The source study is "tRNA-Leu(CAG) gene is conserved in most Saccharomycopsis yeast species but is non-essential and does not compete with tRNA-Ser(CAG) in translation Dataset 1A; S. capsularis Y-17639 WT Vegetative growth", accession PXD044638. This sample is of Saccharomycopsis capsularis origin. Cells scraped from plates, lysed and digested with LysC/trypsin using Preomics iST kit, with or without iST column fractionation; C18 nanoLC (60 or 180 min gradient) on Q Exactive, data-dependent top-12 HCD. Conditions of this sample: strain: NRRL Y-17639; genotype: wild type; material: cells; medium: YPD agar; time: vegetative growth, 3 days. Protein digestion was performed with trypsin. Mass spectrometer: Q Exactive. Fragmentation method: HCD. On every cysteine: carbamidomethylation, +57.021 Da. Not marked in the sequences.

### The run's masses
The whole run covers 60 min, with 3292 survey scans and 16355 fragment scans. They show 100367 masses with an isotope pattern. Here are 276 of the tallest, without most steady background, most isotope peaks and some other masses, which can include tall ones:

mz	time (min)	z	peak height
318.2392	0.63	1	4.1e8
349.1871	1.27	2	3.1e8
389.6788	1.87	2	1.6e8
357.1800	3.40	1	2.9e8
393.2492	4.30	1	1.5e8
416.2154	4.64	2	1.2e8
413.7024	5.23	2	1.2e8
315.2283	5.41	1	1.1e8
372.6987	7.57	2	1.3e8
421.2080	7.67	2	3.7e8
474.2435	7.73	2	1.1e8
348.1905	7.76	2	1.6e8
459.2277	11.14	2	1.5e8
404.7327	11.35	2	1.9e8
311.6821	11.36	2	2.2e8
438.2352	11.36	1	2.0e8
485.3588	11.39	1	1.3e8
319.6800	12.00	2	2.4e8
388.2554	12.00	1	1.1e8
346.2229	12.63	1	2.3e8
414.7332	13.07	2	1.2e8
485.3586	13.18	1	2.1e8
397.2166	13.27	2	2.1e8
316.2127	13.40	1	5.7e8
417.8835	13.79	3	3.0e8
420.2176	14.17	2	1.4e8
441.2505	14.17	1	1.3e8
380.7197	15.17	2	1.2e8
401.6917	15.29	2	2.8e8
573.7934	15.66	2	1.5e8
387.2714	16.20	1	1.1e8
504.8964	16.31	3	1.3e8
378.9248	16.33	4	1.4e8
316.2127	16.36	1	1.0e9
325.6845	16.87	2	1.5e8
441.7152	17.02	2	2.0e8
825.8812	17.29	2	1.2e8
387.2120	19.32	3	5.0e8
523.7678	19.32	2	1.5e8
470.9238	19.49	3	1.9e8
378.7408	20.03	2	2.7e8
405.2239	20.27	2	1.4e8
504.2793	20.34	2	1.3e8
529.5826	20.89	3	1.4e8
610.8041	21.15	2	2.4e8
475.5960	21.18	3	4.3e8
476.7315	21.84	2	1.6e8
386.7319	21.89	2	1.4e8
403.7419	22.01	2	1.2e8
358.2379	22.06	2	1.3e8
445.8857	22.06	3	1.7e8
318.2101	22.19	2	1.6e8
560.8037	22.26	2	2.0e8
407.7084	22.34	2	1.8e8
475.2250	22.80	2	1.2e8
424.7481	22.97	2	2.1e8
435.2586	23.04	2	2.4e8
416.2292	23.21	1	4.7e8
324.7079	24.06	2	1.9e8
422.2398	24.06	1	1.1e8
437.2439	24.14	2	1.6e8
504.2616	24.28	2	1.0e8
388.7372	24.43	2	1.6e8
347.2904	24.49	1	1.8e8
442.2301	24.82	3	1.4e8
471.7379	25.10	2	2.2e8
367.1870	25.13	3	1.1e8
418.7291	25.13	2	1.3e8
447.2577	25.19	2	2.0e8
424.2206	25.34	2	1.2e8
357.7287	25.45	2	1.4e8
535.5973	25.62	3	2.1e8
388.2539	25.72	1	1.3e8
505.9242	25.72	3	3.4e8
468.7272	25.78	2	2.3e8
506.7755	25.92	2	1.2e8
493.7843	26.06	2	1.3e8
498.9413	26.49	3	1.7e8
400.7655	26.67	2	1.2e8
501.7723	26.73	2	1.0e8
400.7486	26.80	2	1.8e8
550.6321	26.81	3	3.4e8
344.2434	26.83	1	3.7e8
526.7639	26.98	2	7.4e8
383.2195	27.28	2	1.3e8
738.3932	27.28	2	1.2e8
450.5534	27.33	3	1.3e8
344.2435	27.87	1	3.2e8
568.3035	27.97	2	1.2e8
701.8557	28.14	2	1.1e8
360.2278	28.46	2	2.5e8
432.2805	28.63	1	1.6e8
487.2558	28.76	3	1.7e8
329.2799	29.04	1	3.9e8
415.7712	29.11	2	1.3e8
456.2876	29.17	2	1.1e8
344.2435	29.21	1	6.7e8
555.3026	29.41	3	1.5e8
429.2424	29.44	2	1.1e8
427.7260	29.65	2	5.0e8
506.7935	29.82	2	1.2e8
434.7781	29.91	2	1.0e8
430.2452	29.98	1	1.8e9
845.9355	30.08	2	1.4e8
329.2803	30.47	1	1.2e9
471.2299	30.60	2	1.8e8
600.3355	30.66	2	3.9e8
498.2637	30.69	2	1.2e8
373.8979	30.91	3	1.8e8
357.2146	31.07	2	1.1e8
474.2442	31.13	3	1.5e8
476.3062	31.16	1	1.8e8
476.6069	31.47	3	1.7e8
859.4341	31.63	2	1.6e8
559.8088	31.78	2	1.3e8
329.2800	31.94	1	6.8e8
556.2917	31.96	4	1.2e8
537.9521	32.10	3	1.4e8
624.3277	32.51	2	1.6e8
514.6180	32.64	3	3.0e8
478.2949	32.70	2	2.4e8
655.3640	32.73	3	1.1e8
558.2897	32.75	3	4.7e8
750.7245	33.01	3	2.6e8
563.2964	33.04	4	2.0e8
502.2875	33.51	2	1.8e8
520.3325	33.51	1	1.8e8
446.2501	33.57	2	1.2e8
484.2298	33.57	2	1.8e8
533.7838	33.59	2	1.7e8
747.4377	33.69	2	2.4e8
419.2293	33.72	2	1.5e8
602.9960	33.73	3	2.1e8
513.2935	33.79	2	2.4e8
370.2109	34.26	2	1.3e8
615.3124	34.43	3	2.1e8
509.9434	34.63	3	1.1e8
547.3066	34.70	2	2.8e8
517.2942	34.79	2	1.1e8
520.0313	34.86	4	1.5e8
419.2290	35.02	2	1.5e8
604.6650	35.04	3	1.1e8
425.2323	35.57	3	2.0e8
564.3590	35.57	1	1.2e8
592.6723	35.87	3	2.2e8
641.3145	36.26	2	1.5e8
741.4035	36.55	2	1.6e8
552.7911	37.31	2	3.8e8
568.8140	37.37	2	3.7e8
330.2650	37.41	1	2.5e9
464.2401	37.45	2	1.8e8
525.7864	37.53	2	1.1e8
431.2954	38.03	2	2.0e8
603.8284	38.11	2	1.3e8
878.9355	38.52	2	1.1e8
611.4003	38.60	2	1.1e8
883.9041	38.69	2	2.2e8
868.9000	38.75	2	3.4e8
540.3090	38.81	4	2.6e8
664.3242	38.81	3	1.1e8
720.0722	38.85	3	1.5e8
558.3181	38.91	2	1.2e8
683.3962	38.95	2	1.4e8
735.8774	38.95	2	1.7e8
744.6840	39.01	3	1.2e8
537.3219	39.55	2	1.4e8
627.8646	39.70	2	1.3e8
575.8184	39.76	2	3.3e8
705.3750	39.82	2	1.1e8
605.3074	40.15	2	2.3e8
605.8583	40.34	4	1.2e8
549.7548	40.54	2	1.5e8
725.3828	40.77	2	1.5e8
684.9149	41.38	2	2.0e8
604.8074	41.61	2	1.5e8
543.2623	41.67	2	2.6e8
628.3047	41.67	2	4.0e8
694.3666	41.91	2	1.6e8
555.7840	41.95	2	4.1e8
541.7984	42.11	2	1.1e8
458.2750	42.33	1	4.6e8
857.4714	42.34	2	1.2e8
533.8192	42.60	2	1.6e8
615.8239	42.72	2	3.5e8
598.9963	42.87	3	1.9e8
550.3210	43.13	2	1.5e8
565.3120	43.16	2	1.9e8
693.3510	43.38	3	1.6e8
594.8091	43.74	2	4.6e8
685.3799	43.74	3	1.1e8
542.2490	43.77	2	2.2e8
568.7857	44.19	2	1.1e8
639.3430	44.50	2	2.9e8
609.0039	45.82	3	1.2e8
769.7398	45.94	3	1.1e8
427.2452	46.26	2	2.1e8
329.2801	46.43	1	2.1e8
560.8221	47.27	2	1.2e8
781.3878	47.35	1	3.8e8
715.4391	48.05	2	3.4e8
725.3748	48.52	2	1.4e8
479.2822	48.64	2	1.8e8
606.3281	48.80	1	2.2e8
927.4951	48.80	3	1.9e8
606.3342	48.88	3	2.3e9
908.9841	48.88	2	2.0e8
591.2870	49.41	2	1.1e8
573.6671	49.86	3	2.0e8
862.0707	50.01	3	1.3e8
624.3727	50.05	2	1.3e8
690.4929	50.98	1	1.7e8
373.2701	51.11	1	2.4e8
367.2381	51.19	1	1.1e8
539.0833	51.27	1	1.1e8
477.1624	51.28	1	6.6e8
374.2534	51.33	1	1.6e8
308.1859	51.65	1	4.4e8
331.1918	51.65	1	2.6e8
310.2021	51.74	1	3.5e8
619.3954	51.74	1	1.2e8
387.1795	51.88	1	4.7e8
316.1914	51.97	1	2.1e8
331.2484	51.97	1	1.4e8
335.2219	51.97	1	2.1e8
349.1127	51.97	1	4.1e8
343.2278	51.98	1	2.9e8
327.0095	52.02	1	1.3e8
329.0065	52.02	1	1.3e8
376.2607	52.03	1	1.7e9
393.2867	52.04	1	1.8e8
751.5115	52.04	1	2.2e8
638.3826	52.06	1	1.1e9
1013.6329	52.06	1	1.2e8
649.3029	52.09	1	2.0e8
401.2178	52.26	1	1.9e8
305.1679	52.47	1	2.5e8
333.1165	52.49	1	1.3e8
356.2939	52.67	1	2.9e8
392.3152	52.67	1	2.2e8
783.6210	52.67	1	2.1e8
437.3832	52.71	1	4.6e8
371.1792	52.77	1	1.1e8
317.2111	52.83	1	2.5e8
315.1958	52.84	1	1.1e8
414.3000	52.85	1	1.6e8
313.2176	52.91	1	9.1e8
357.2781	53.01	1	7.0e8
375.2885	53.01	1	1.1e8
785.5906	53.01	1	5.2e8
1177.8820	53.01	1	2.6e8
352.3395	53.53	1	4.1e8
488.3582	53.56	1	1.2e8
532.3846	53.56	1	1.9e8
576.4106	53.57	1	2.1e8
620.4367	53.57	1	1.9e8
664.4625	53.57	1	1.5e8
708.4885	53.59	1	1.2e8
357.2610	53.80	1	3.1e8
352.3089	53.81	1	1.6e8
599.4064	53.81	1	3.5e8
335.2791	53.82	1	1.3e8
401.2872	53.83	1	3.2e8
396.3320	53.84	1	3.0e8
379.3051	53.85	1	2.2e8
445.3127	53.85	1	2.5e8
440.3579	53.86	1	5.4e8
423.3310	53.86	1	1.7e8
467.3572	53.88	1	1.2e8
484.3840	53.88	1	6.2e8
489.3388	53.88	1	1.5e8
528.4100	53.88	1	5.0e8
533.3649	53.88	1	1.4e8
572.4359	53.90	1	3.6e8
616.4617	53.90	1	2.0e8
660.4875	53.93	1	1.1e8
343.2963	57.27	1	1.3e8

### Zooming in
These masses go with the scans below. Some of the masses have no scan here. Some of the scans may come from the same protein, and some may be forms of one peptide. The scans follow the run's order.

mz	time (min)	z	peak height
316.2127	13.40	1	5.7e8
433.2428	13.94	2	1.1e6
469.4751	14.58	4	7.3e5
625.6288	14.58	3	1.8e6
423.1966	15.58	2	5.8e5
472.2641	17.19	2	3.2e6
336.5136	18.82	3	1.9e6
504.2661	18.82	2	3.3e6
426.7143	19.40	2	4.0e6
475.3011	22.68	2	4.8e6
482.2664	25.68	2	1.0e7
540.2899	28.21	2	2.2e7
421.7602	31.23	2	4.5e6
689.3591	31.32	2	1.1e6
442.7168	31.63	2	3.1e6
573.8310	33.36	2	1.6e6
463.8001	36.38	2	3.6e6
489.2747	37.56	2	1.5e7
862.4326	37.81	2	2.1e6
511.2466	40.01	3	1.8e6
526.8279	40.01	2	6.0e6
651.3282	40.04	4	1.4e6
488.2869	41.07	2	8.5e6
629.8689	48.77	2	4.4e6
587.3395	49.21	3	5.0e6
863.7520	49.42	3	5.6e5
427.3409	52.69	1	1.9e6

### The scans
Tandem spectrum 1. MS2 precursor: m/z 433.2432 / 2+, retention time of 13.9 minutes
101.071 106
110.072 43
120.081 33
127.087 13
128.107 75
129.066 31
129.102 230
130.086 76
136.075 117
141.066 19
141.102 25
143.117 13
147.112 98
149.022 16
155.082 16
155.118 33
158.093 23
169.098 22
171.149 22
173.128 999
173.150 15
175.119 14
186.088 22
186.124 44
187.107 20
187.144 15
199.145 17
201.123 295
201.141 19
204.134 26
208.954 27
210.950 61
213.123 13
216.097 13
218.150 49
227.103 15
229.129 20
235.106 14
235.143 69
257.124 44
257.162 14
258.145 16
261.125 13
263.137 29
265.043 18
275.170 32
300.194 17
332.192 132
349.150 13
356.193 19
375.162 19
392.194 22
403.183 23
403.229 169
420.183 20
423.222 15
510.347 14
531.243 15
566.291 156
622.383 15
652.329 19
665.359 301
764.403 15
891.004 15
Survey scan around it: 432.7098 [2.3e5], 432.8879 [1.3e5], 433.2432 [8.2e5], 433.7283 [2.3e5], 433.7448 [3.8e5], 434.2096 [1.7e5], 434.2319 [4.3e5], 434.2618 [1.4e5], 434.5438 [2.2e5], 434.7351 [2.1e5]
Potential peptides:
1) TVVYAGGAK (confidence 0.99)
From: 1-(5-phosphoribosyl)-5-[(5-phosphoribosylamino)methylideneamino] imidazole-4-carboxamide isomerase (DASC09_023360, A0AAV5QK51, Saccharomycopsis crataegensis)
Matched peaks: 147.112 is y1, 218.150 is y2, 275.170 is y3, 332.192 is y4, 403.229 is y5, 566.291 is y6, 665.359 is y7, 201.123 is b2, 300.194 is b3, 129.102 is y1-H2O, 130.086 is y1-NH3, 257.162 is y3-H2O, 258.145 is y3-NH3, 173.128 is a2, 101.071 is int(AG-CO), 129.066 is int(AG), 171.149 is int(VV-CO), 186.088 is int(AGG), 199.145 is int(VV), 235.106 is int(YA), 235.143 is int(VY-CO), 257.124 is int(AGGA), 263.137 is int(VY), 349.150 is int(YAGG), 136.075 is Imm-Y

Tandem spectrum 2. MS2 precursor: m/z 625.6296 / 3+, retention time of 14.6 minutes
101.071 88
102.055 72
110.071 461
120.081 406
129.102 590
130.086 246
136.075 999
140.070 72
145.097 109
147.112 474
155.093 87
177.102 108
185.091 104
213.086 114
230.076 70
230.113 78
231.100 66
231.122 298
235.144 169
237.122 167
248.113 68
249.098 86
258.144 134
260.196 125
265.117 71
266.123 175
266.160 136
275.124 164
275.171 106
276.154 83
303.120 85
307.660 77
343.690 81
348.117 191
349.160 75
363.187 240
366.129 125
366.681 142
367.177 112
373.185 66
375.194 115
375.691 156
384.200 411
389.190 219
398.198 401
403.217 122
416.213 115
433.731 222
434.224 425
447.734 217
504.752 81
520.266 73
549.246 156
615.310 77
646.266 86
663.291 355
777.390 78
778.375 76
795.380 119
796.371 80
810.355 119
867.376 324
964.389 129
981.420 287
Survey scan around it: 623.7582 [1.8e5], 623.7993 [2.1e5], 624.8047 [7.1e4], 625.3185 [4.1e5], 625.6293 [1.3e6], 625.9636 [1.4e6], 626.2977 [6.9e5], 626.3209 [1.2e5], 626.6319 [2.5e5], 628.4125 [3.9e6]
Potential peptides:
1) KHHQTYVNGFNDASEK (confidence 0.99)
From: Superoxide dismutase (DASC09_019920, A0AAV5QJ74, Saccharomycopsis crataegensis)
Matched peaks: 147.112 is y1, 276.154 is y2, 363.187 is y3, 434.224 is y4, 549.246 is y5, 275.124 is y5²⁺, 663.291 is y6, 810.355 is y7, 867.376 is y8, 981.420 is y9, 266.160 is b2, 403.217 is b3, 795.380 is b6, 398.198 is b6²⁺, 447.734 is b7²⁺, 504.752 is b8²⁺, 129.102 is y1-H2O, 130.086 is y1-NH3, 258.144 is y2-H2O, 416.213 is y4-H2O, 266.123 is y5-H2O²⁺, 646.266 is y6-NH3, 964.389 is y9-NH3, 796.371 is y14-H2O²⁺, 307.660 is b5-H2O²⁺, 777.390 is b6-H2O, 389.190 is b6-H2O²⁺, 230.076 is int(ND), 230.113 is int(QT), 237.122 is int(TY-CO), 265.117 is int(TY), 101.071 is Imm-Q, 102.055 is Imm-E, 110.071 is Imm-H, 120.081 is Imm-F, 136.075 is Imm-Y

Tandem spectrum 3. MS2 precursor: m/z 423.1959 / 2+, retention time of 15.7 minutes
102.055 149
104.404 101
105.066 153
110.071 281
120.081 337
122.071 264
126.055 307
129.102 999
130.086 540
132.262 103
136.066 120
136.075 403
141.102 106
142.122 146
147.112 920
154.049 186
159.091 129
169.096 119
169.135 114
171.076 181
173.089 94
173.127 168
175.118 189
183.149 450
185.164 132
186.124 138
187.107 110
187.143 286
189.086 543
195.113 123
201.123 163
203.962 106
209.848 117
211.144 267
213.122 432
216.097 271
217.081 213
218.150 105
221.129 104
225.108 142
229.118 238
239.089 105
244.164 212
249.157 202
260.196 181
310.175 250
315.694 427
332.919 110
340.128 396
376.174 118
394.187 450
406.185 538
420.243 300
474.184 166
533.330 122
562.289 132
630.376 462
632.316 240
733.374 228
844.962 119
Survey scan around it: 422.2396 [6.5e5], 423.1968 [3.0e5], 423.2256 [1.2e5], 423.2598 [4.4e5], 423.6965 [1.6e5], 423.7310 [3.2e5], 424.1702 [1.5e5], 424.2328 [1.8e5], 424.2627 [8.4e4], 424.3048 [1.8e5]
Potential peptides: unidentified

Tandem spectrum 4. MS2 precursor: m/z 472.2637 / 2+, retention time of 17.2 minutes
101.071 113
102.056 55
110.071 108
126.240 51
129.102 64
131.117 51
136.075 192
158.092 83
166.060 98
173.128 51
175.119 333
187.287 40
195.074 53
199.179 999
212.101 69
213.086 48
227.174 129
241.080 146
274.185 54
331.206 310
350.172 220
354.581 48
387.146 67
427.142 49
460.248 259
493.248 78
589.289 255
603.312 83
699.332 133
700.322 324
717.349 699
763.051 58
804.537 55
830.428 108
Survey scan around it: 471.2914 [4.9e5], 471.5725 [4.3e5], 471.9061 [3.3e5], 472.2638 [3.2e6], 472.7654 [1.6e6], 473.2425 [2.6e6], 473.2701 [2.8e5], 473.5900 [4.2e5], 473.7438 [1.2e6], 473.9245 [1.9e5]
Potential peptides:
1) LIQEEGVR (confidence 0.99)
From: Sfc1 protein (DASC09_050650, A0AAV5QT03, Saccharomycopsis crataegensis)
Matched peaks: 175.119 is y1, 274.185 is y2, 331.206 is y3, 460.248 is y4, 589.289 is y5, 717.349 is y6, 830.428 is y7, 227.174 is b2, 158.092 is y1-NH3, 699.332 is y6-H2O, 700.322 is y6-NH3, 350.172 is y6-H2O²⁺, 199.179 is a2, 387.146 is int(QEE), 101.071 is Imm-Q, 102.056 is Imm-E

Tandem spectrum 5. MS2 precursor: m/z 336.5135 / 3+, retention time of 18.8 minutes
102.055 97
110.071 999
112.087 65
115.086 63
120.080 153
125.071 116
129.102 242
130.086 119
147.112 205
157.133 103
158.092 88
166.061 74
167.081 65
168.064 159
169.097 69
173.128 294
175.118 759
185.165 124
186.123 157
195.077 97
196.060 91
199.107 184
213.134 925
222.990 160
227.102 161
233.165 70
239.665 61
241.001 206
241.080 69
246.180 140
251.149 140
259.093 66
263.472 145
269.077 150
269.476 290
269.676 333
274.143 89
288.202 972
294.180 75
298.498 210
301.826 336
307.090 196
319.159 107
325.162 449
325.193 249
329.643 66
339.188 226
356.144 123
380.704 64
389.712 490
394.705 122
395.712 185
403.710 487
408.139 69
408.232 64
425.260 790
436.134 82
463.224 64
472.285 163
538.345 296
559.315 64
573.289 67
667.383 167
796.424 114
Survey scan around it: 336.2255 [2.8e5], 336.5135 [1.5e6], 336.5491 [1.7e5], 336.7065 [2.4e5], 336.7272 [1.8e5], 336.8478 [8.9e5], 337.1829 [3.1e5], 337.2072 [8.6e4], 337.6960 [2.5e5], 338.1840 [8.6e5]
Potential peptides:
1) NPEEIHLR (confidence 0.99)
From: NADH dehydrogenase [ubiquinone] 1 alpha subcomplex subunit (DASC09_044100, A0AAV5QS12, Saccharomycopsis crataegensis)
Matched peaks: 175.118 is y1, 288.202 is y2, 425.260 is y3, 213.134 is y3²⁺, 538.345 is y4, 269.676 is y4²⁺, 667.383 is y5, 796.424 is y6, 298.498 is y7³⁺, 158.092 is y1-NH3, 408.232 is y3-NH3, 325.193 is y5-H2O²⁺, 389.712 is y6-H2O²⁺, 195.077 is b2-NH3, 199.107 is int(PE-CO), 227.102 is int(PE), 241.080 is int(EE-H2O), 251.149 is int(IH), 259.093 is int(EE), 356.144 is int(PEE), 102.055 is Imm-E, 110.071 is Imm-H, 112.087 is Imm-R-NH3

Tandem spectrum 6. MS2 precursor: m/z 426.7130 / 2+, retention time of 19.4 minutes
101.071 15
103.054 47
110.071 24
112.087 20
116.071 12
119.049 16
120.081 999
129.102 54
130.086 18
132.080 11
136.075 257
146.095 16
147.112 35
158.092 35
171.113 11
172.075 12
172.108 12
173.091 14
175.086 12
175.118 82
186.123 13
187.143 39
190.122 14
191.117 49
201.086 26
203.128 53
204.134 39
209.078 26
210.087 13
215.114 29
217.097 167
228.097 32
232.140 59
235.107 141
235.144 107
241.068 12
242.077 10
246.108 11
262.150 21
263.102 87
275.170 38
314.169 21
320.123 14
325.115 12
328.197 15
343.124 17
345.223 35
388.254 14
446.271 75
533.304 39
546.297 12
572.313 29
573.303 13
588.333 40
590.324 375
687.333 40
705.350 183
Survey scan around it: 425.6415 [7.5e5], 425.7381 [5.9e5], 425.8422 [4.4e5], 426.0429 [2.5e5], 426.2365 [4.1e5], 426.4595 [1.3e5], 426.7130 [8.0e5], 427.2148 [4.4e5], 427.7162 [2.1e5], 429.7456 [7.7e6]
Potential peptides:
1) FDGSTIGR (confidence 0.99)
From: 17-beta-hydroxysteroid dehydrogenase-like protein (DASC09_006870, A0AAV5QFG3, Saccharomycopsis crataegensis)
Matched peaks: 175.118 is y1, 232.140 is y2, 345.223 is y3, 446.271 is y4, 533.304 is y5, 590.324 is y6, 705.350 is y7, 263.102 is b2, 320.123 is b3, 158.092 is y1-NH3, 215.114 is y2-NH3, 328.197 is y3-NH3, 572.313 is y6-H2O, 573.303 is y6-NH3, 687.333 is y7-H2O, 235.107 is a2, 171.113 is int(IG), 228.097 is int(GST-H2O), 246.108 is int(GST), 112.087 is Imm-R-NH3, 120.081 is Imm-F

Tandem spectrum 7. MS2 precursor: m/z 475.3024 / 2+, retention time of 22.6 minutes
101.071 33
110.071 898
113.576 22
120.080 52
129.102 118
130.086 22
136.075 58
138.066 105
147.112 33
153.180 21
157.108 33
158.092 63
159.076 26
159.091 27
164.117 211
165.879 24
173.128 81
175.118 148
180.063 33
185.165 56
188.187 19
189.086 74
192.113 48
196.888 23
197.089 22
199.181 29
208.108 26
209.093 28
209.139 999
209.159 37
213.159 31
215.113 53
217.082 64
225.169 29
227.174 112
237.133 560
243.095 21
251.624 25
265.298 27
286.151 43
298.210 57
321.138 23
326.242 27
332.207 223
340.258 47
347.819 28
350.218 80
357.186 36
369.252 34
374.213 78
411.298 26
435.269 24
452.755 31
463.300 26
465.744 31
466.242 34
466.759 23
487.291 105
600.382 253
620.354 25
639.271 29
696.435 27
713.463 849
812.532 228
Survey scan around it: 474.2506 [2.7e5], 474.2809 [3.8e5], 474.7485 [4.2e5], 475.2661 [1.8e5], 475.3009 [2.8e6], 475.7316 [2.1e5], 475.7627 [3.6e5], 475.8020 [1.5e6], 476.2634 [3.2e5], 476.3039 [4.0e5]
Potential peptides:
1) HVILLAAGR (confidence 0.99)
From: Adenosylhomocysteinase (DASC09_007320, A0AAV5QFK5, Saccharomycopsis crataegensis)
Matched peaks: 175.118 is y1, 374.213 is y4, 487.291 is y5, 600.382 is y6, 713.463 is y7, 812.532 is y8, 237.133 is b2, 350.218 is b3, 463.300 is b4, 157.108 is y1-H2O, 158.092 is y1-NH3, 215.113 is y2-NH3, 286.151 is y3-NH3, 357.186 is y4-NH3, 696.435 is y7-NH3, 332.207 is b3-H2O, 209.139 is a2, 185.165 is int(VI-CO), 199.181 is int(IL-CO), 213.159 is int(VI), 227.174 is int(IL), 298.210 is int(LLA), 326.242 is int(VIL), 340.258 is int(ILL), 411.298 is int(ILLA), 110.071 is Imm-H

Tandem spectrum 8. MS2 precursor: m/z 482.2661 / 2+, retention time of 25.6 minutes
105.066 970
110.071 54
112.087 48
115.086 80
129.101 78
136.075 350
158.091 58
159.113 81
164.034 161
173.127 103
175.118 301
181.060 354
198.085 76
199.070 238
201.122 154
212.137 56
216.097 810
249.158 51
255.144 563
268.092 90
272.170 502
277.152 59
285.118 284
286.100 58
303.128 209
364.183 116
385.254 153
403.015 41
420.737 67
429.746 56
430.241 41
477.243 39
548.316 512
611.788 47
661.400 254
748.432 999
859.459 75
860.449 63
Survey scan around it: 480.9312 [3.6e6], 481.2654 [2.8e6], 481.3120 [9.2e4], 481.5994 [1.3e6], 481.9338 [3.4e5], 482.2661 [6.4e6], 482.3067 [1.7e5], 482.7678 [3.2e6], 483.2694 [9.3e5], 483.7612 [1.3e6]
Potential peptides:
1) SQSIYIPR (confidence 0.99)
From: V-type proton ATPase catalytic subunit A (DASC09_012880, A0AAV5QGJ1, Saccharomycopsis crataegensis)
Matched peaks: 175.118 is y1, 272.170 is y2, 385.254 is y3, 548.316 is y4, 661.400 is y5, 748.432 is y6, 216.097 is b2, 303.128 is b3, 158.091 is y1-NH3, 255.144 is y2-NH3, 859.459 is y7-NH3, 429.746 is y7-H2O²⁺, 198.085 is b2-H2O, 199.070 is b2-NH3, 285.118 is b3-H2O, 286.100 is b3-NH3, 173.127 is int(SI-CO), 201.122 is int(SI), 249.158 is int(IY-CO), 277.152 is int(IY), 364.183 is int(SIY), 112.087 is Imm-R-NH3, 136.075 is Imm-Y

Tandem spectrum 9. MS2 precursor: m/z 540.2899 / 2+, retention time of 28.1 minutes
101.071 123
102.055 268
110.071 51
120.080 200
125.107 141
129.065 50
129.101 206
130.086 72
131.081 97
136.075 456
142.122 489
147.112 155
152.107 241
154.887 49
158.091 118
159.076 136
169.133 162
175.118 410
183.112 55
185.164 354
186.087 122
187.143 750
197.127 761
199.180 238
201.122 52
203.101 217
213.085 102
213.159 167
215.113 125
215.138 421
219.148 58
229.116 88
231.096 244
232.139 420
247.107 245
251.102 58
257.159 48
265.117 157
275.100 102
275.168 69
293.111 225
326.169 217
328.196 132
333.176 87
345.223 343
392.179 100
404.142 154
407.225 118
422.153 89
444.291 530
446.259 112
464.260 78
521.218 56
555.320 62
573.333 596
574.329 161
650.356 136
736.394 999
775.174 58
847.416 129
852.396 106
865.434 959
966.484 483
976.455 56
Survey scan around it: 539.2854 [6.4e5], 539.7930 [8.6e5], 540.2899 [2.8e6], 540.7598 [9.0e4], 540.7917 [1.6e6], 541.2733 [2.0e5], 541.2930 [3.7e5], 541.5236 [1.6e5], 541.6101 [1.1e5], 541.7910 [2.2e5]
Potential peptides:
1) LTEYEVIGR (confidence 0.99)
From: 60S ribosomal protein L20 (DASC09_049440, A0AAV5QSZ6, Saccharomycopsis crataegensis)
Matched peaks: 175.118 is y1, 232.139 is y2, 345.223 is y3, 444.291 is y4, 573.333 is y5, 736.394 is y6, 865.434 is y7, 966.484 is y8, 215.138 is b2, 158.091 is y1-NH3, 215.113 is y2-NH3, 328.196 is y3-NH3, 555.320 is y5-H2O, 197.127 is b2-H2O, 326.169 is b3-H2O, 187.143 is a2, 185.164 is int(VI-CO), 201.122 is int(EV-CO), 203.101 is int(TE-CO), 213.085 is int(TE-H2O), 213.159 is int(VI), 229.116 is int(EV), 231.096 is int(TE), 265.117 is int(EY-CO), 275.100 is int(EY-H2O), 293.111 is int(EY), 392.179 is int(YEV), 404.142 is int(EYE-H2O), 422.153 is int(EYE), 521.218 is int(EYEV), 102.055 is Imm-E, 136.075 is Imm-Y

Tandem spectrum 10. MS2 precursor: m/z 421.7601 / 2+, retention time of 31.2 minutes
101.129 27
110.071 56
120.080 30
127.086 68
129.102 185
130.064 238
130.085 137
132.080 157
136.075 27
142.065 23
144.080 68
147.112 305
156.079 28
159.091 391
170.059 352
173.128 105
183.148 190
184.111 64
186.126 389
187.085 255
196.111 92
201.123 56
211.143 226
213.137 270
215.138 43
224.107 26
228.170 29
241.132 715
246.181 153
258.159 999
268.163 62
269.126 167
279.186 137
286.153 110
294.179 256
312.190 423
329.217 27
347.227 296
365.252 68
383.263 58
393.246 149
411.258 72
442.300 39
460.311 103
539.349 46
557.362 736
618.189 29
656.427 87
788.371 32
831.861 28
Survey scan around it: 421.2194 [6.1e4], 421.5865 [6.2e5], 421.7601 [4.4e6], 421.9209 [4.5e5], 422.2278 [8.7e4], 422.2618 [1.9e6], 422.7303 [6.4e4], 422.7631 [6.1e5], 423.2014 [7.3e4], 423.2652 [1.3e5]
Potential peptides:
1) WVPLTVK (confidence 0.99)
From: Isoleucine--tRNA ligase, cytoplasmic (DASC09_033390, A0AAV5QNI8, Saccharomycopsis crataegensis)
Matched peaks: 147.112 is y1, 246.181 is y2, 347.227 is y3, 460.311 is y4, 557.362 is y5, 279.186 is y5²⁺, 656.427 is y6, 286.153 is b2, 129.102 is y1-H2O, 130.085 is y1-NH3, 228.170 is y2-H2O, 329.217 is y3-H2O, 442.300 is y4-H2O, 539.349 is y5-H2O, 258.159 is a2, 173.128 is int(TV-CO), 183.148 is int(PL-CO), 201.123 is int(TV), 211.143 is int(PL), 215.138 is int(LT), 294.179 is int(PLT-H2O), 312.190 is int(PLT), 411.258 is int(VPLT), 159.091 is Imm-W

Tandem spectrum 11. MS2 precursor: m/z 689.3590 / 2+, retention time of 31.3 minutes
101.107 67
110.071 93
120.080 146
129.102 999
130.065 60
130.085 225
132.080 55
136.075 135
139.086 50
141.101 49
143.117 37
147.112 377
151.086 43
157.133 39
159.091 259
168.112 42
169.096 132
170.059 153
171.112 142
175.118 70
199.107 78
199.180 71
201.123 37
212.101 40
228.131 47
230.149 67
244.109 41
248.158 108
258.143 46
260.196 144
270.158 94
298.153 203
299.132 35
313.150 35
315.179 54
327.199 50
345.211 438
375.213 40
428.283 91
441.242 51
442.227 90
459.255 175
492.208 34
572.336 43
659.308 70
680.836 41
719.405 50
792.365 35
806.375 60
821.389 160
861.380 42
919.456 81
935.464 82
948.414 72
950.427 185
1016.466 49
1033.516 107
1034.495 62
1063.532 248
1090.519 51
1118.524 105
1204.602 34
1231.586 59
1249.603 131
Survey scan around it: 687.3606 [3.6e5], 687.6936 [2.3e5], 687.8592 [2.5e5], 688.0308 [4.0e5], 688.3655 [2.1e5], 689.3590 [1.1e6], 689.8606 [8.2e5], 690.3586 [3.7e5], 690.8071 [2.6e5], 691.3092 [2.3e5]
Potential peptides:
1) KWGATDFINPTK (confidence 0.99)
From: S-(hydroxymethyl)glutathione dehydrogenase (DASC09_012370, A0AAV5QGK2, Saccharomycopsis crataegensis)
Matched peaks: 147.112 is y1, 248.158 is y2, 345.211 is y3, 459.255 is y4, 572.336 is y5, 719.405 is y6, 935.464 is y8, 1063.532 is y10, 1249.603 is y11, 315.179 is b2, 659.308 is b6, 806.375 is b7, 919.456 is b8, 1033.516 is b9, 1231.586 is b11, 129.102 is y1-H2O, 130.085 is y1-NH3, 230.149 is y2-H2O, 327.199 is y3-H2O, 441.242 is y4-H2O, 442.227 is y4-NH3, 298.153 is b2-NH3, 1016.466 is b9-NH3, 101.107 is a1, 680.836 is p-NH3²⁺, 171.112 is int(PT-CO), 199.107 is int(PT), 212.101 is int(NP), 228.131 is int(IN), 313.150 is int(NPT), 120.080 is Imm-F, 159.091 is Imm-W

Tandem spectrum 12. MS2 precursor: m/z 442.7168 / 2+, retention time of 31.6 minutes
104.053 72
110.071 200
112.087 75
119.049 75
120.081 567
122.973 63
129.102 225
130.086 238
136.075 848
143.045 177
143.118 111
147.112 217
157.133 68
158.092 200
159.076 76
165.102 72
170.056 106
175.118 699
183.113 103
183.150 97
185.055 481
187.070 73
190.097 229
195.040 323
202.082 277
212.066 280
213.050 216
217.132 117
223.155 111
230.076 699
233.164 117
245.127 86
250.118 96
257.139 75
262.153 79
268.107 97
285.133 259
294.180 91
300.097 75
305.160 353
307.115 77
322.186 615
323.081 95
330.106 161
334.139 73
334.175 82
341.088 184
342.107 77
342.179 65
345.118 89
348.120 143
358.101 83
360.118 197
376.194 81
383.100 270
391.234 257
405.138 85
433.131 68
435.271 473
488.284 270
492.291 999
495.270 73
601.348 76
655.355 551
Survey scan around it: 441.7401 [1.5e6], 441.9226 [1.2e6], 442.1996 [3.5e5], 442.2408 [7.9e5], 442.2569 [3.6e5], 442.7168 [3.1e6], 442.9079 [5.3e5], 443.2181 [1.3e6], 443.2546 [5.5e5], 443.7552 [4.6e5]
Potential peptides: unassigned

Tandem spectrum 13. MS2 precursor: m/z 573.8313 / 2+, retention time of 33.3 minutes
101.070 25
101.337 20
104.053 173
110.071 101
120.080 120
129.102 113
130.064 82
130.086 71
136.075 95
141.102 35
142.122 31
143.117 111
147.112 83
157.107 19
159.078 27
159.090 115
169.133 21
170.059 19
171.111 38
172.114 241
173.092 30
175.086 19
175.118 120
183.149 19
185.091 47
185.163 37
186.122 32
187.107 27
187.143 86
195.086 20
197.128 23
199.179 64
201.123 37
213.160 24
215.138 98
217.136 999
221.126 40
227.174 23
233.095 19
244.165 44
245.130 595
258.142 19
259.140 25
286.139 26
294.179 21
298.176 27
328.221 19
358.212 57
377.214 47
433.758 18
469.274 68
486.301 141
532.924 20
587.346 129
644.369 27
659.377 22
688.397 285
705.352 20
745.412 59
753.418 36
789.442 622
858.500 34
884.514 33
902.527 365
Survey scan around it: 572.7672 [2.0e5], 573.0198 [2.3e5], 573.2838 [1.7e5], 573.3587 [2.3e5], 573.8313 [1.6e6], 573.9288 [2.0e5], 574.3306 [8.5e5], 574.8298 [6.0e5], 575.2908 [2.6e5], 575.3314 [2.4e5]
Potential peptides: no reliable match

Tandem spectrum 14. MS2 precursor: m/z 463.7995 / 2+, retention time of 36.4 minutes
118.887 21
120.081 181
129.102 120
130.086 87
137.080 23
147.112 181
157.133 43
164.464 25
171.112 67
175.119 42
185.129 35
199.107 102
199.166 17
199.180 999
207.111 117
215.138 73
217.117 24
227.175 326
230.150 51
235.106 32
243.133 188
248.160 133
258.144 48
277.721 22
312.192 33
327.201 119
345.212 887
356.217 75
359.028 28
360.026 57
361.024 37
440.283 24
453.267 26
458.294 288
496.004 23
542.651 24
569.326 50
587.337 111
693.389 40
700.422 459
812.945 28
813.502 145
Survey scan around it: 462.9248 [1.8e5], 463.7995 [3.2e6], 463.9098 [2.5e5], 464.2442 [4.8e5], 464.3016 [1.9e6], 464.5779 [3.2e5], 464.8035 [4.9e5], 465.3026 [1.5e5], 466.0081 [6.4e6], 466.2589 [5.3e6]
Potential peptides:
1) ILLELPTK (confidence 0.99)
From: Fatty acid synthase subunit beta (DASC09_062620, A0AAV5QXV4, Saccharomycopsis crataegensis)
Matched peaks: 147.112 is y1, 248.160 is y2, 345.212 is y3, 458.294 is y4, 587.337 is y5, 700.422 is y6, 813.502 is y7, 227.175 is b2, 129.102 is y1-H2O, 130.086 is y1-NH3, 230.150 is y2-H2O, 327.201 is y3-H2O, 440.283 is y4-H2O, 569.326 is y5-H2O, 199.180 is a2, 171.112 is int(PT-CO), 199.107 is int(PT), 215.138 is int(LE-CO), 243.133 is int(LE), 312.192 is int(LPT), 356.217 is int(LLE), 453.267 is int(LELP)

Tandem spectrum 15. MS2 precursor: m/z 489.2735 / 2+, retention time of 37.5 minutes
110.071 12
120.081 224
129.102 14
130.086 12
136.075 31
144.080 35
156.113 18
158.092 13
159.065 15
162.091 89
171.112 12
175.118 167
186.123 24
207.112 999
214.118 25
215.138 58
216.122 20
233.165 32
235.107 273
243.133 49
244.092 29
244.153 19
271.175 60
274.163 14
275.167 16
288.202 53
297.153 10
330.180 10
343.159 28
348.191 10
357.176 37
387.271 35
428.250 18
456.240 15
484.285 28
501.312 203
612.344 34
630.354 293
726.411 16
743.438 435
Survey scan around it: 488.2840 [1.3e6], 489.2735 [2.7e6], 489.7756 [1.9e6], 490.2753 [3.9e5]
Potential peptides:
1) SFLENVIR (confidence 0.99)
From: Histone H4 (DASC09_001560, A0AAV5QDU9, Saccharomycopsis crataegensis)
Matched peaks: 175.118 is y1, 288.202 is y2, 387.271 is y3, 501.312 is y4, 630.354 is y5, 743.438 is y6, 235.107 is b2, 348.191 is b3, 158.092 is y1-NH3, 271.175 is y2-NH3, 484.285 is y4-NH3, 612.344 is y5-H2O, 726.411 is y6-NH3, 330.180 is b3-H2O, 207.112 is a2, 186.123 is int(NV-CO), 214.118 is int(NV), 215.138 is int(LE-CO), 243.133 is int(LE), 244.092 is int(EN), 343.159 is int(ENV), 357.176 is int(LEN), 456.240 is int(LENV), 120.081 is Imm-F

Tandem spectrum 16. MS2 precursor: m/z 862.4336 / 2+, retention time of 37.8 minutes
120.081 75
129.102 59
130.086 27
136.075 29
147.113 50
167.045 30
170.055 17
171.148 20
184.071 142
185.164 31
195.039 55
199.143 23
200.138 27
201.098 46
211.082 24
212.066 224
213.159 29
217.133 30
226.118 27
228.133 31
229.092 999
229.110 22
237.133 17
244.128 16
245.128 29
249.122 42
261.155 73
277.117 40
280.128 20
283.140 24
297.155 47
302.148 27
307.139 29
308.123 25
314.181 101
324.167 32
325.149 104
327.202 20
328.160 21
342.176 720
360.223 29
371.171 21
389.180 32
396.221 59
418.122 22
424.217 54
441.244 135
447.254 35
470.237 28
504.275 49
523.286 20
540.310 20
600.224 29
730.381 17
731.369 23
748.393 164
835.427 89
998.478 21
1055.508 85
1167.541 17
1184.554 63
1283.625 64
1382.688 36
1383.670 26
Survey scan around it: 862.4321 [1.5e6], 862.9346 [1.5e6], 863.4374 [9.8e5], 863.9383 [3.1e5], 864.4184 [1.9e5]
Potential peptides:
1) NNVIVAGGGAIEMELSK with a sodium ion in place of a proton (+21.982 Da) (unlocalised) (confidence 0.40)
From: T-complex protein 1 subunit eta (DASC09_019350, A0AAV5QJQ4, Saccharomycopsis crataegensis), if the peptide is right
Matched peaks: 147.113 is y1, 1184.554 is y12, 1283.625 is y13, 748.393 is y15²⁺, 229.092 is b2, 328.160 is b3, 441.244 is b4, 540.310 is b5, 129.102 is y1-H2O, 130.086 is y1-NH3, 1167.541 is y12-NH3, 211.082 is b2-H2O, 212.066 is b2-NH3, 424.217 is b4-NH3, 523.286 is b5-NH3, 201.098 is a2, 185.164 is int(VI-CO), 213.159 is int(VI), 228.133 is int(VAG), 327.202 is int(NVI)

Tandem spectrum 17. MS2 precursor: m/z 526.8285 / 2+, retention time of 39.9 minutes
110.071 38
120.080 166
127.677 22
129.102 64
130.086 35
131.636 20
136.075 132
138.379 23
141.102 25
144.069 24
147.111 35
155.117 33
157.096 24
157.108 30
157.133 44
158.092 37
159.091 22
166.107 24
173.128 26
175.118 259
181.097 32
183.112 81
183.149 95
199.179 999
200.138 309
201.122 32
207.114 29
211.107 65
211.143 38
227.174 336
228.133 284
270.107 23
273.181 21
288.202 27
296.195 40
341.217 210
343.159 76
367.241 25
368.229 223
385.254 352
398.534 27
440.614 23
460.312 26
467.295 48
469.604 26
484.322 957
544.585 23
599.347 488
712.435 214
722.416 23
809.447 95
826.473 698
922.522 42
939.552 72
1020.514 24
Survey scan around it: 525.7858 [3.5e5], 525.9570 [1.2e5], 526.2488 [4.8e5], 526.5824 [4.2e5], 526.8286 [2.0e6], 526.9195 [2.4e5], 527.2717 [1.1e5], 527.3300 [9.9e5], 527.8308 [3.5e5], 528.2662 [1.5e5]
Potential peptides: no reliable match

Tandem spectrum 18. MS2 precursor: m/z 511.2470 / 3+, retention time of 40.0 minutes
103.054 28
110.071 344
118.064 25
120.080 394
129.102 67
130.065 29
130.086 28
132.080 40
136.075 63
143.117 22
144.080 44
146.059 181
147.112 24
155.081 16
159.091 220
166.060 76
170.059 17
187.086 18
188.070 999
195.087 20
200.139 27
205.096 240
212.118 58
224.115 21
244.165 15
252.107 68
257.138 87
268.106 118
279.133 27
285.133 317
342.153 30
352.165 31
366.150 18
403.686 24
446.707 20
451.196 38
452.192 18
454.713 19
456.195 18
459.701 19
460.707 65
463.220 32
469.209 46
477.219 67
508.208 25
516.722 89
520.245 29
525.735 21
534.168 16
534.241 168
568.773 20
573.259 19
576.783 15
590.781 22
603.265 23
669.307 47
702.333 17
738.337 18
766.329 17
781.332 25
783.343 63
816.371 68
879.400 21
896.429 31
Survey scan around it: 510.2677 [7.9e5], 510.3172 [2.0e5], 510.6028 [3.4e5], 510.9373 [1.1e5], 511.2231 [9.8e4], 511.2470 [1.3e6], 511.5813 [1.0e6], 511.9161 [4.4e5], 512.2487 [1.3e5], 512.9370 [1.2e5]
Potential peptides:
1) FHGGGFVNHNLFW (confidence 0.99)
From: Superoxide dismutase (DASC09_019920, A0AAV5QJ74, Saccharomycopsis crataegensis)
Matched peaks: 205.096 is y1, 352.165 is y2, 285.133 is b2, 342.153 is b3, 456.195 is b5, 603.265 is b6, 702.333 is b7, 816.371 is b8, 477.219 is b9²⁺, 534.241 is b10²⁺, 590.781 is b11²⁺, 187.086 is y1-H2O, 525.735 is b10-NH3²⁺, 257.138 is a2, 195.087 is int(HG), 224.115 is int(NH-CO), 252.107 is int(NH), 366.150 is int(NHN), 110.071 is Imm-H, 120.080 is Imm-F, 159.091 is Imm-W

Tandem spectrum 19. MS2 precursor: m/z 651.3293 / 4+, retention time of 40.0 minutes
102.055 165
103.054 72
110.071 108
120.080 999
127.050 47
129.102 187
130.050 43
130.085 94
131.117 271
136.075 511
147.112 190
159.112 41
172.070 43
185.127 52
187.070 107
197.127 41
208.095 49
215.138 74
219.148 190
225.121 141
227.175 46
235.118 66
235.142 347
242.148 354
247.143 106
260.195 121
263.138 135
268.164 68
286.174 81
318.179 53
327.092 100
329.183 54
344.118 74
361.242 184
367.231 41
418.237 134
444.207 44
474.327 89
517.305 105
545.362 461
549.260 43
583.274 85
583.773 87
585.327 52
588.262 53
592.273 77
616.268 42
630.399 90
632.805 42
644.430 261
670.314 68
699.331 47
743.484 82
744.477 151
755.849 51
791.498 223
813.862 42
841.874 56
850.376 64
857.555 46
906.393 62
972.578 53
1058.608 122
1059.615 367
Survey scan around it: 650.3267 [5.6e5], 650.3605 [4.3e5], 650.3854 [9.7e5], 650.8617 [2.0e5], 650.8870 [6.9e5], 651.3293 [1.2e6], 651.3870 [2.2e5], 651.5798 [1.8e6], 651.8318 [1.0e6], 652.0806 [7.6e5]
Potential peptides: unknown

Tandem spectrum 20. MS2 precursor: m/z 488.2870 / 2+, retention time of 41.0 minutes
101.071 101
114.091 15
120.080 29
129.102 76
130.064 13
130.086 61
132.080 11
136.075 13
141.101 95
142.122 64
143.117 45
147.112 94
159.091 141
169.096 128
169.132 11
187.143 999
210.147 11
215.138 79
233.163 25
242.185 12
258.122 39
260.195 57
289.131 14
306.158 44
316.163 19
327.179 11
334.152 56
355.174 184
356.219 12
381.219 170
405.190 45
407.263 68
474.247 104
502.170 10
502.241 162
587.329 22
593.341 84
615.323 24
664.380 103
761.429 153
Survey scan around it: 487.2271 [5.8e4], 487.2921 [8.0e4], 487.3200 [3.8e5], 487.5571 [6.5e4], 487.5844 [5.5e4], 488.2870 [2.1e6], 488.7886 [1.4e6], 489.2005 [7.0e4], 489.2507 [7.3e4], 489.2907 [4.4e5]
Potential peptides:
1) TIPAWFIK (confidence 0.95)
From: Isoleucine--tRNA ligase, cytoplasmic (DASC09_033390, A0AAV5QNI8, Saccharomycopsis crataegensis)
Matched peaks: 147.112 is y1, 260.195 is y2, 407.263 is y3, 593.341 is y4, 664.380 is y5, 761.429 is y6, 381.219 is y6²⁺, 215.138 is b2, 129.102 is y1-H2O, 130.086 is y1-NH3, 242.185 is y2-H2O, 187.143 is a2, 141.101 is int(PA-CO), 169.096 is int(PA), 258.122 is int(AW), 306.158 is int(WF-CO), 334.152 is int(WF), 355.174 is int(PAW), 405.190 is int(AWF), 502.241 is int(PAWF), 615.323 is int(PAWFI), 120.080 is Imm-F, 159.091 is Imm-W

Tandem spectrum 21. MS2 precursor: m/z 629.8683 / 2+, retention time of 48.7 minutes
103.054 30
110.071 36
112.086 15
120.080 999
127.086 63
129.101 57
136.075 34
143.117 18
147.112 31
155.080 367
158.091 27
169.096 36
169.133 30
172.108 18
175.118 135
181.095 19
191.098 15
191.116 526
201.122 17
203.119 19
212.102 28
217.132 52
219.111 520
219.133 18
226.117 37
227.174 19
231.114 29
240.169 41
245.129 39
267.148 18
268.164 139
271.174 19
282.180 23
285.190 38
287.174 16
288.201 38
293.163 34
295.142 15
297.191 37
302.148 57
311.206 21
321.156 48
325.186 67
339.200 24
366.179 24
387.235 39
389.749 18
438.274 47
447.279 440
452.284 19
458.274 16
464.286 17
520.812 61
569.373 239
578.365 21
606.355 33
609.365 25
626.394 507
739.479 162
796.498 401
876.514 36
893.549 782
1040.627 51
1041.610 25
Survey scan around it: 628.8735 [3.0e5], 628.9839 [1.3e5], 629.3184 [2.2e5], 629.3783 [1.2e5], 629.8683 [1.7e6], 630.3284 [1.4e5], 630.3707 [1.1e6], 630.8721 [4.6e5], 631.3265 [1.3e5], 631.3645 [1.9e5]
Potential peptides:
1) AFFPGIGPALLR (confidence 0.99)
From: Carnitine:acyl carnitine antiporter (DASC09_011400, A0AAV5QHG9, Saccharomycopsis crataegensis)
Matched peaks: 175.118 is y1, 288.201 is y2, 569.373 is y5, 626.394 is y6, 739.479 is y7, 796.498 is y8, 893.549 is y9, 447.279 is y9²⁺, 1040.627 is y10, 520.812 is y10²⁺, 219.111 is b2, 366.179 is b3, 158.091 is y1-NH3, 271.174 is y2-NH3, 609.365 is y6-NH3, 191.116 is a2, 127.086 is int(PG-CO), 155.080 is int(PG), 169.096 is int(PA), 217.132 is int(FP-CO), 226.117 is int(GPA), 227.174 is int(LL), 245.129 is int(FP), 267.148 is int(FF-CO), 268.164 is int(PGI), 282.180 is int(PAL), 295.142 is int(FF), 302.148 is int(FPG), 325.186 is int(PGIG), 339.200 is int(IGPA), 112.086 is Imm-R-NH3, 120.080 is Imm-F

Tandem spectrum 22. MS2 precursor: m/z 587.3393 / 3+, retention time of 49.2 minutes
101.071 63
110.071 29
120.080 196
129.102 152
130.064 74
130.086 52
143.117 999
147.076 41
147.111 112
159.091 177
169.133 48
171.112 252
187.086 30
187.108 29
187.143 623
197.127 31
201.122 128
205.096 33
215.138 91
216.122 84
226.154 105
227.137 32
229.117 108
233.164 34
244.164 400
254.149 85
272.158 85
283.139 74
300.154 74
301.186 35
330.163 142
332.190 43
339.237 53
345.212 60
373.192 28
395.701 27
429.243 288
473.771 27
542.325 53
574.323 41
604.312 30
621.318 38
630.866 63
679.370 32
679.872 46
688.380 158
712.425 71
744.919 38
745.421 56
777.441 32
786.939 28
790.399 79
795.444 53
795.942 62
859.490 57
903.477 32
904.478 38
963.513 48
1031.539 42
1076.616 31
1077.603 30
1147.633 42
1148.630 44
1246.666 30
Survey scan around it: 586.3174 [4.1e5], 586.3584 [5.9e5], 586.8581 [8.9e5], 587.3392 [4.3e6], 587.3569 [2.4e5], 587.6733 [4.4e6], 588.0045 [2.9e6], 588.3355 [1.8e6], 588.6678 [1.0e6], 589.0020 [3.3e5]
Potential peptides:
1) GITIDIALWK[Methyl]FE[Methyl]TPK (confidence 0.85)
From: Elongation factor 1-alpha (DASC09_009800, A0AAV5QFD5, Saccharomycopsis crataegensis)
Matched peaks: 147.111 is y1, 244.164 is y2, 345.212 is y3, 777.441 is y6, 963.513 is y7, 1076.616 is y8, 1147.633 is y9, 574.323 is y9²⁺, 630.866 is y10²⁺, 688.380 is y11²⁺, 744.919 is y12²⁺, 795.444 is y13²⁺, 171.112 is b2, 272.158 is b3, 129.102 is y1-H2O, 130.086 is y1-NH3, 226.154 is y2-H2O, 227.137 is y2-NH3, 679.370 is y11-H2O²⁺, 679.872 is y11-NH3²⁺, 786.939 is y13-NH3²⁺, 254.149 is b3-H2O, 143.117 is a2, 187.143 is int(IT-CO), 197.127 is int(IT-H2O), 201.122 is int(ID-CO), 215.138 is int(IT), 229.117 is int(ID), 300.154 is int(DIA), 330.163 is int(TID), 120.080 is Imm-F, 159.091 is Imm-W, 745.421 is y12²⁺ M+1, 795.942 is y13²⁺ M+1, 1148.630 is y9 M+1

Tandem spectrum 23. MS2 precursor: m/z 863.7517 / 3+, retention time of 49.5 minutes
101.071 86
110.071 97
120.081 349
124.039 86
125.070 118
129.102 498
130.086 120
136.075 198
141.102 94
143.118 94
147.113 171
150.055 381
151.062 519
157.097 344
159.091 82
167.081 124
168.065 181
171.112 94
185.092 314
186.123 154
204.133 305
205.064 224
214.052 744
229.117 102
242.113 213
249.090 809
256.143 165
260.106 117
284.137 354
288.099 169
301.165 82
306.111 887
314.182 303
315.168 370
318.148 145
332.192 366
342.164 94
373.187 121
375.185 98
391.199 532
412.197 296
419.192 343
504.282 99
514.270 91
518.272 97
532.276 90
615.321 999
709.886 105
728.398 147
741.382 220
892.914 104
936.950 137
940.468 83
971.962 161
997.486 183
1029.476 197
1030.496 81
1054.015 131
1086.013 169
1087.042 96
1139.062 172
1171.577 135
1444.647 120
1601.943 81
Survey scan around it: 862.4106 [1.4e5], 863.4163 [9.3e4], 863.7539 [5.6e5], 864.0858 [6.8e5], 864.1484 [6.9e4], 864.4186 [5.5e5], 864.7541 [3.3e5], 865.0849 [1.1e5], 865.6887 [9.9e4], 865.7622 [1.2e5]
Potential peptides:
1) DMGLLDASTSDGRVM[Oxidation]FFLPWQGK as its M+2 isotope (confidence 0.90)
From: Glycerol-3-phosphate dehydrogenase (DASC09_049870, A0AAV5QS06, Saccharomycopsis crataegensis)
Matched peaks: 147.113 is y1, 204.133 is y2, 332.192 is y3, 518.272 is y4, 615.321 is y5, 728.398 is y6, 741.382 is y12²⁺, 971.962 is y17²⁺, 1029.476 is y18²⁺, 1086.013 is y19²⁺, 129.102 is y1-H2O, 130.086 is y1-NH3, 186.123 is y2-H2O, 314.182 is y3-H2O, 315.168 is y3-NH3, 997.486 is y18-CH4SO²⁺, 412.197 is int(PWQ), 101.071 is Imm-Q, 120.081 is Imm-F, 159.091 is Imm-W

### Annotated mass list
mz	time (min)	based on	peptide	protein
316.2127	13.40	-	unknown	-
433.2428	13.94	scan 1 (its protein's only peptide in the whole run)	TVVYAGGAK	1-(5-phosphoribosyl)-5-[(5-phosphoribosylamino)methylideneamino] imidazole-4-carboxamide isomerase (A0AAV5QK51) (rests on one peptide)
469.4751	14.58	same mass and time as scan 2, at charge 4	KHHQTYVNGFNDASEK	Superoxide dismutase (A0AAV5QJ74)
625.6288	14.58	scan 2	KHHQTYVNGFNDASEK	Superoxide dismutase (A0AAV5QJ74)
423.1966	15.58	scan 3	unknown	-
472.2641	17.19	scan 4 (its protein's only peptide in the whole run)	LIQEEGVR	Sfc1 protein (A0AAV5QT03) (rests on one peptide)
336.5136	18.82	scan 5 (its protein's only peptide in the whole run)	NPEEIHLR	NADH dehydrogenase [ubiquinone] 1 alpha subcomplex subunit (A0AAV5QS12) (rests on one peptide)
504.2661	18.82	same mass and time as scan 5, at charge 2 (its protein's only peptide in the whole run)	NPEEIHLR	NADH dehydrogenase [ubiquinone] 1 alpha subcomplex subunit (A0AAV5QS12) (rests on one peptide)
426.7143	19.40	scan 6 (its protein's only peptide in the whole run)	FDGSTIGR	17-beta-hydroxysteroid dehydrogenase-like protein (A0AAV5QFG3) (rests on one peptide)
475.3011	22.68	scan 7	HVILLAAGR	Adenosylhomocysteinase (A0AAV5QFK5)
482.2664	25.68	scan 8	SQSIYIPR	V-type proton ATPase catalytic subunit A (A0AAV5QGJ1)
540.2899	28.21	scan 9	LTEYEVIGR	60S ribosomal protein L20 (A0AAV5QSZ6)
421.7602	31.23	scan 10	WVPLTVK	Isoleucine--tRNA ligase, cytoplasmic (A0AAV5QNI8)
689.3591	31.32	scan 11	KWGATDFINPTK	S-(hydroxymethyl)glutathione dehydrogenase (A0AAV5QGK2)
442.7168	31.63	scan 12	unknown	-
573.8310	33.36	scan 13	unknown	-
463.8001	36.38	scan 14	ILLELPTK	Fatty acid synthase subunit beta (A0AAV5QXV4)
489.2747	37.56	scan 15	SFLENVIR	Histone H4 (A0AAV5QDU9)
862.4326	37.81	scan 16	NNVIVAGGGAIEMELSK with a sodium ion in place of a proton (+21.982 Da) (unlocalised) (only a guess)	T-complex protein 1 subunit eta (A0AAV5QJQ4), if the peptide is right
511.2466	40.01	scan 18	FHGGGFVNHNLFW	Superoxide dismutase (A0AAV5QJ74)
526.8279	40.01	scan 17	unknown	-
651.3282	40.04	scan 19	unknown	-
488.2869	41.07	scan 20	TIPAWFIK	Isoleucine--tRNA ligase, cytoplasmic (A0AAV5QNI8)
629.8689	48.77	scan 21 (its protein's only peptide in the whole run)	AFFPGIGPALLR	Carnitine:acyl carnitine antiporter (A0AAV5QHG9) (rests on one peptide)
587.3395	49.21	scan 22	GITIDIALWK[Methyl]FE[Methyl]TPK	Elongation factor 1-alpha (A0AAV5QFD5)
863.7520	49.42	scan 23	DMGLLDASTSDGRVM[Oxidation]FFLPWQGK as its M+2 isotope	Glycerol-3-phosphate dehydrogenase (A0AAV5QS06)
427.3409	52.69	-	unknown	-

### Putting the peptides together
- Scans 2 and 18: 2 peptides of Superoxide dismutase (DASC09_019920, A0AAV5QJ74, Saccharomycopsis crataegensis). These scans cover residues 60-75 and 97-109 of its 231 residues.
- Scans 10 and 20: 2 peptides of Isoleucine--tRNA ligase, cytoplasmic (DASC09_033390, A0AAV5QNI8, Saccharomycopsis crataegensis). These scans cover residues 414-421 and 438-444 of its 1074 residues.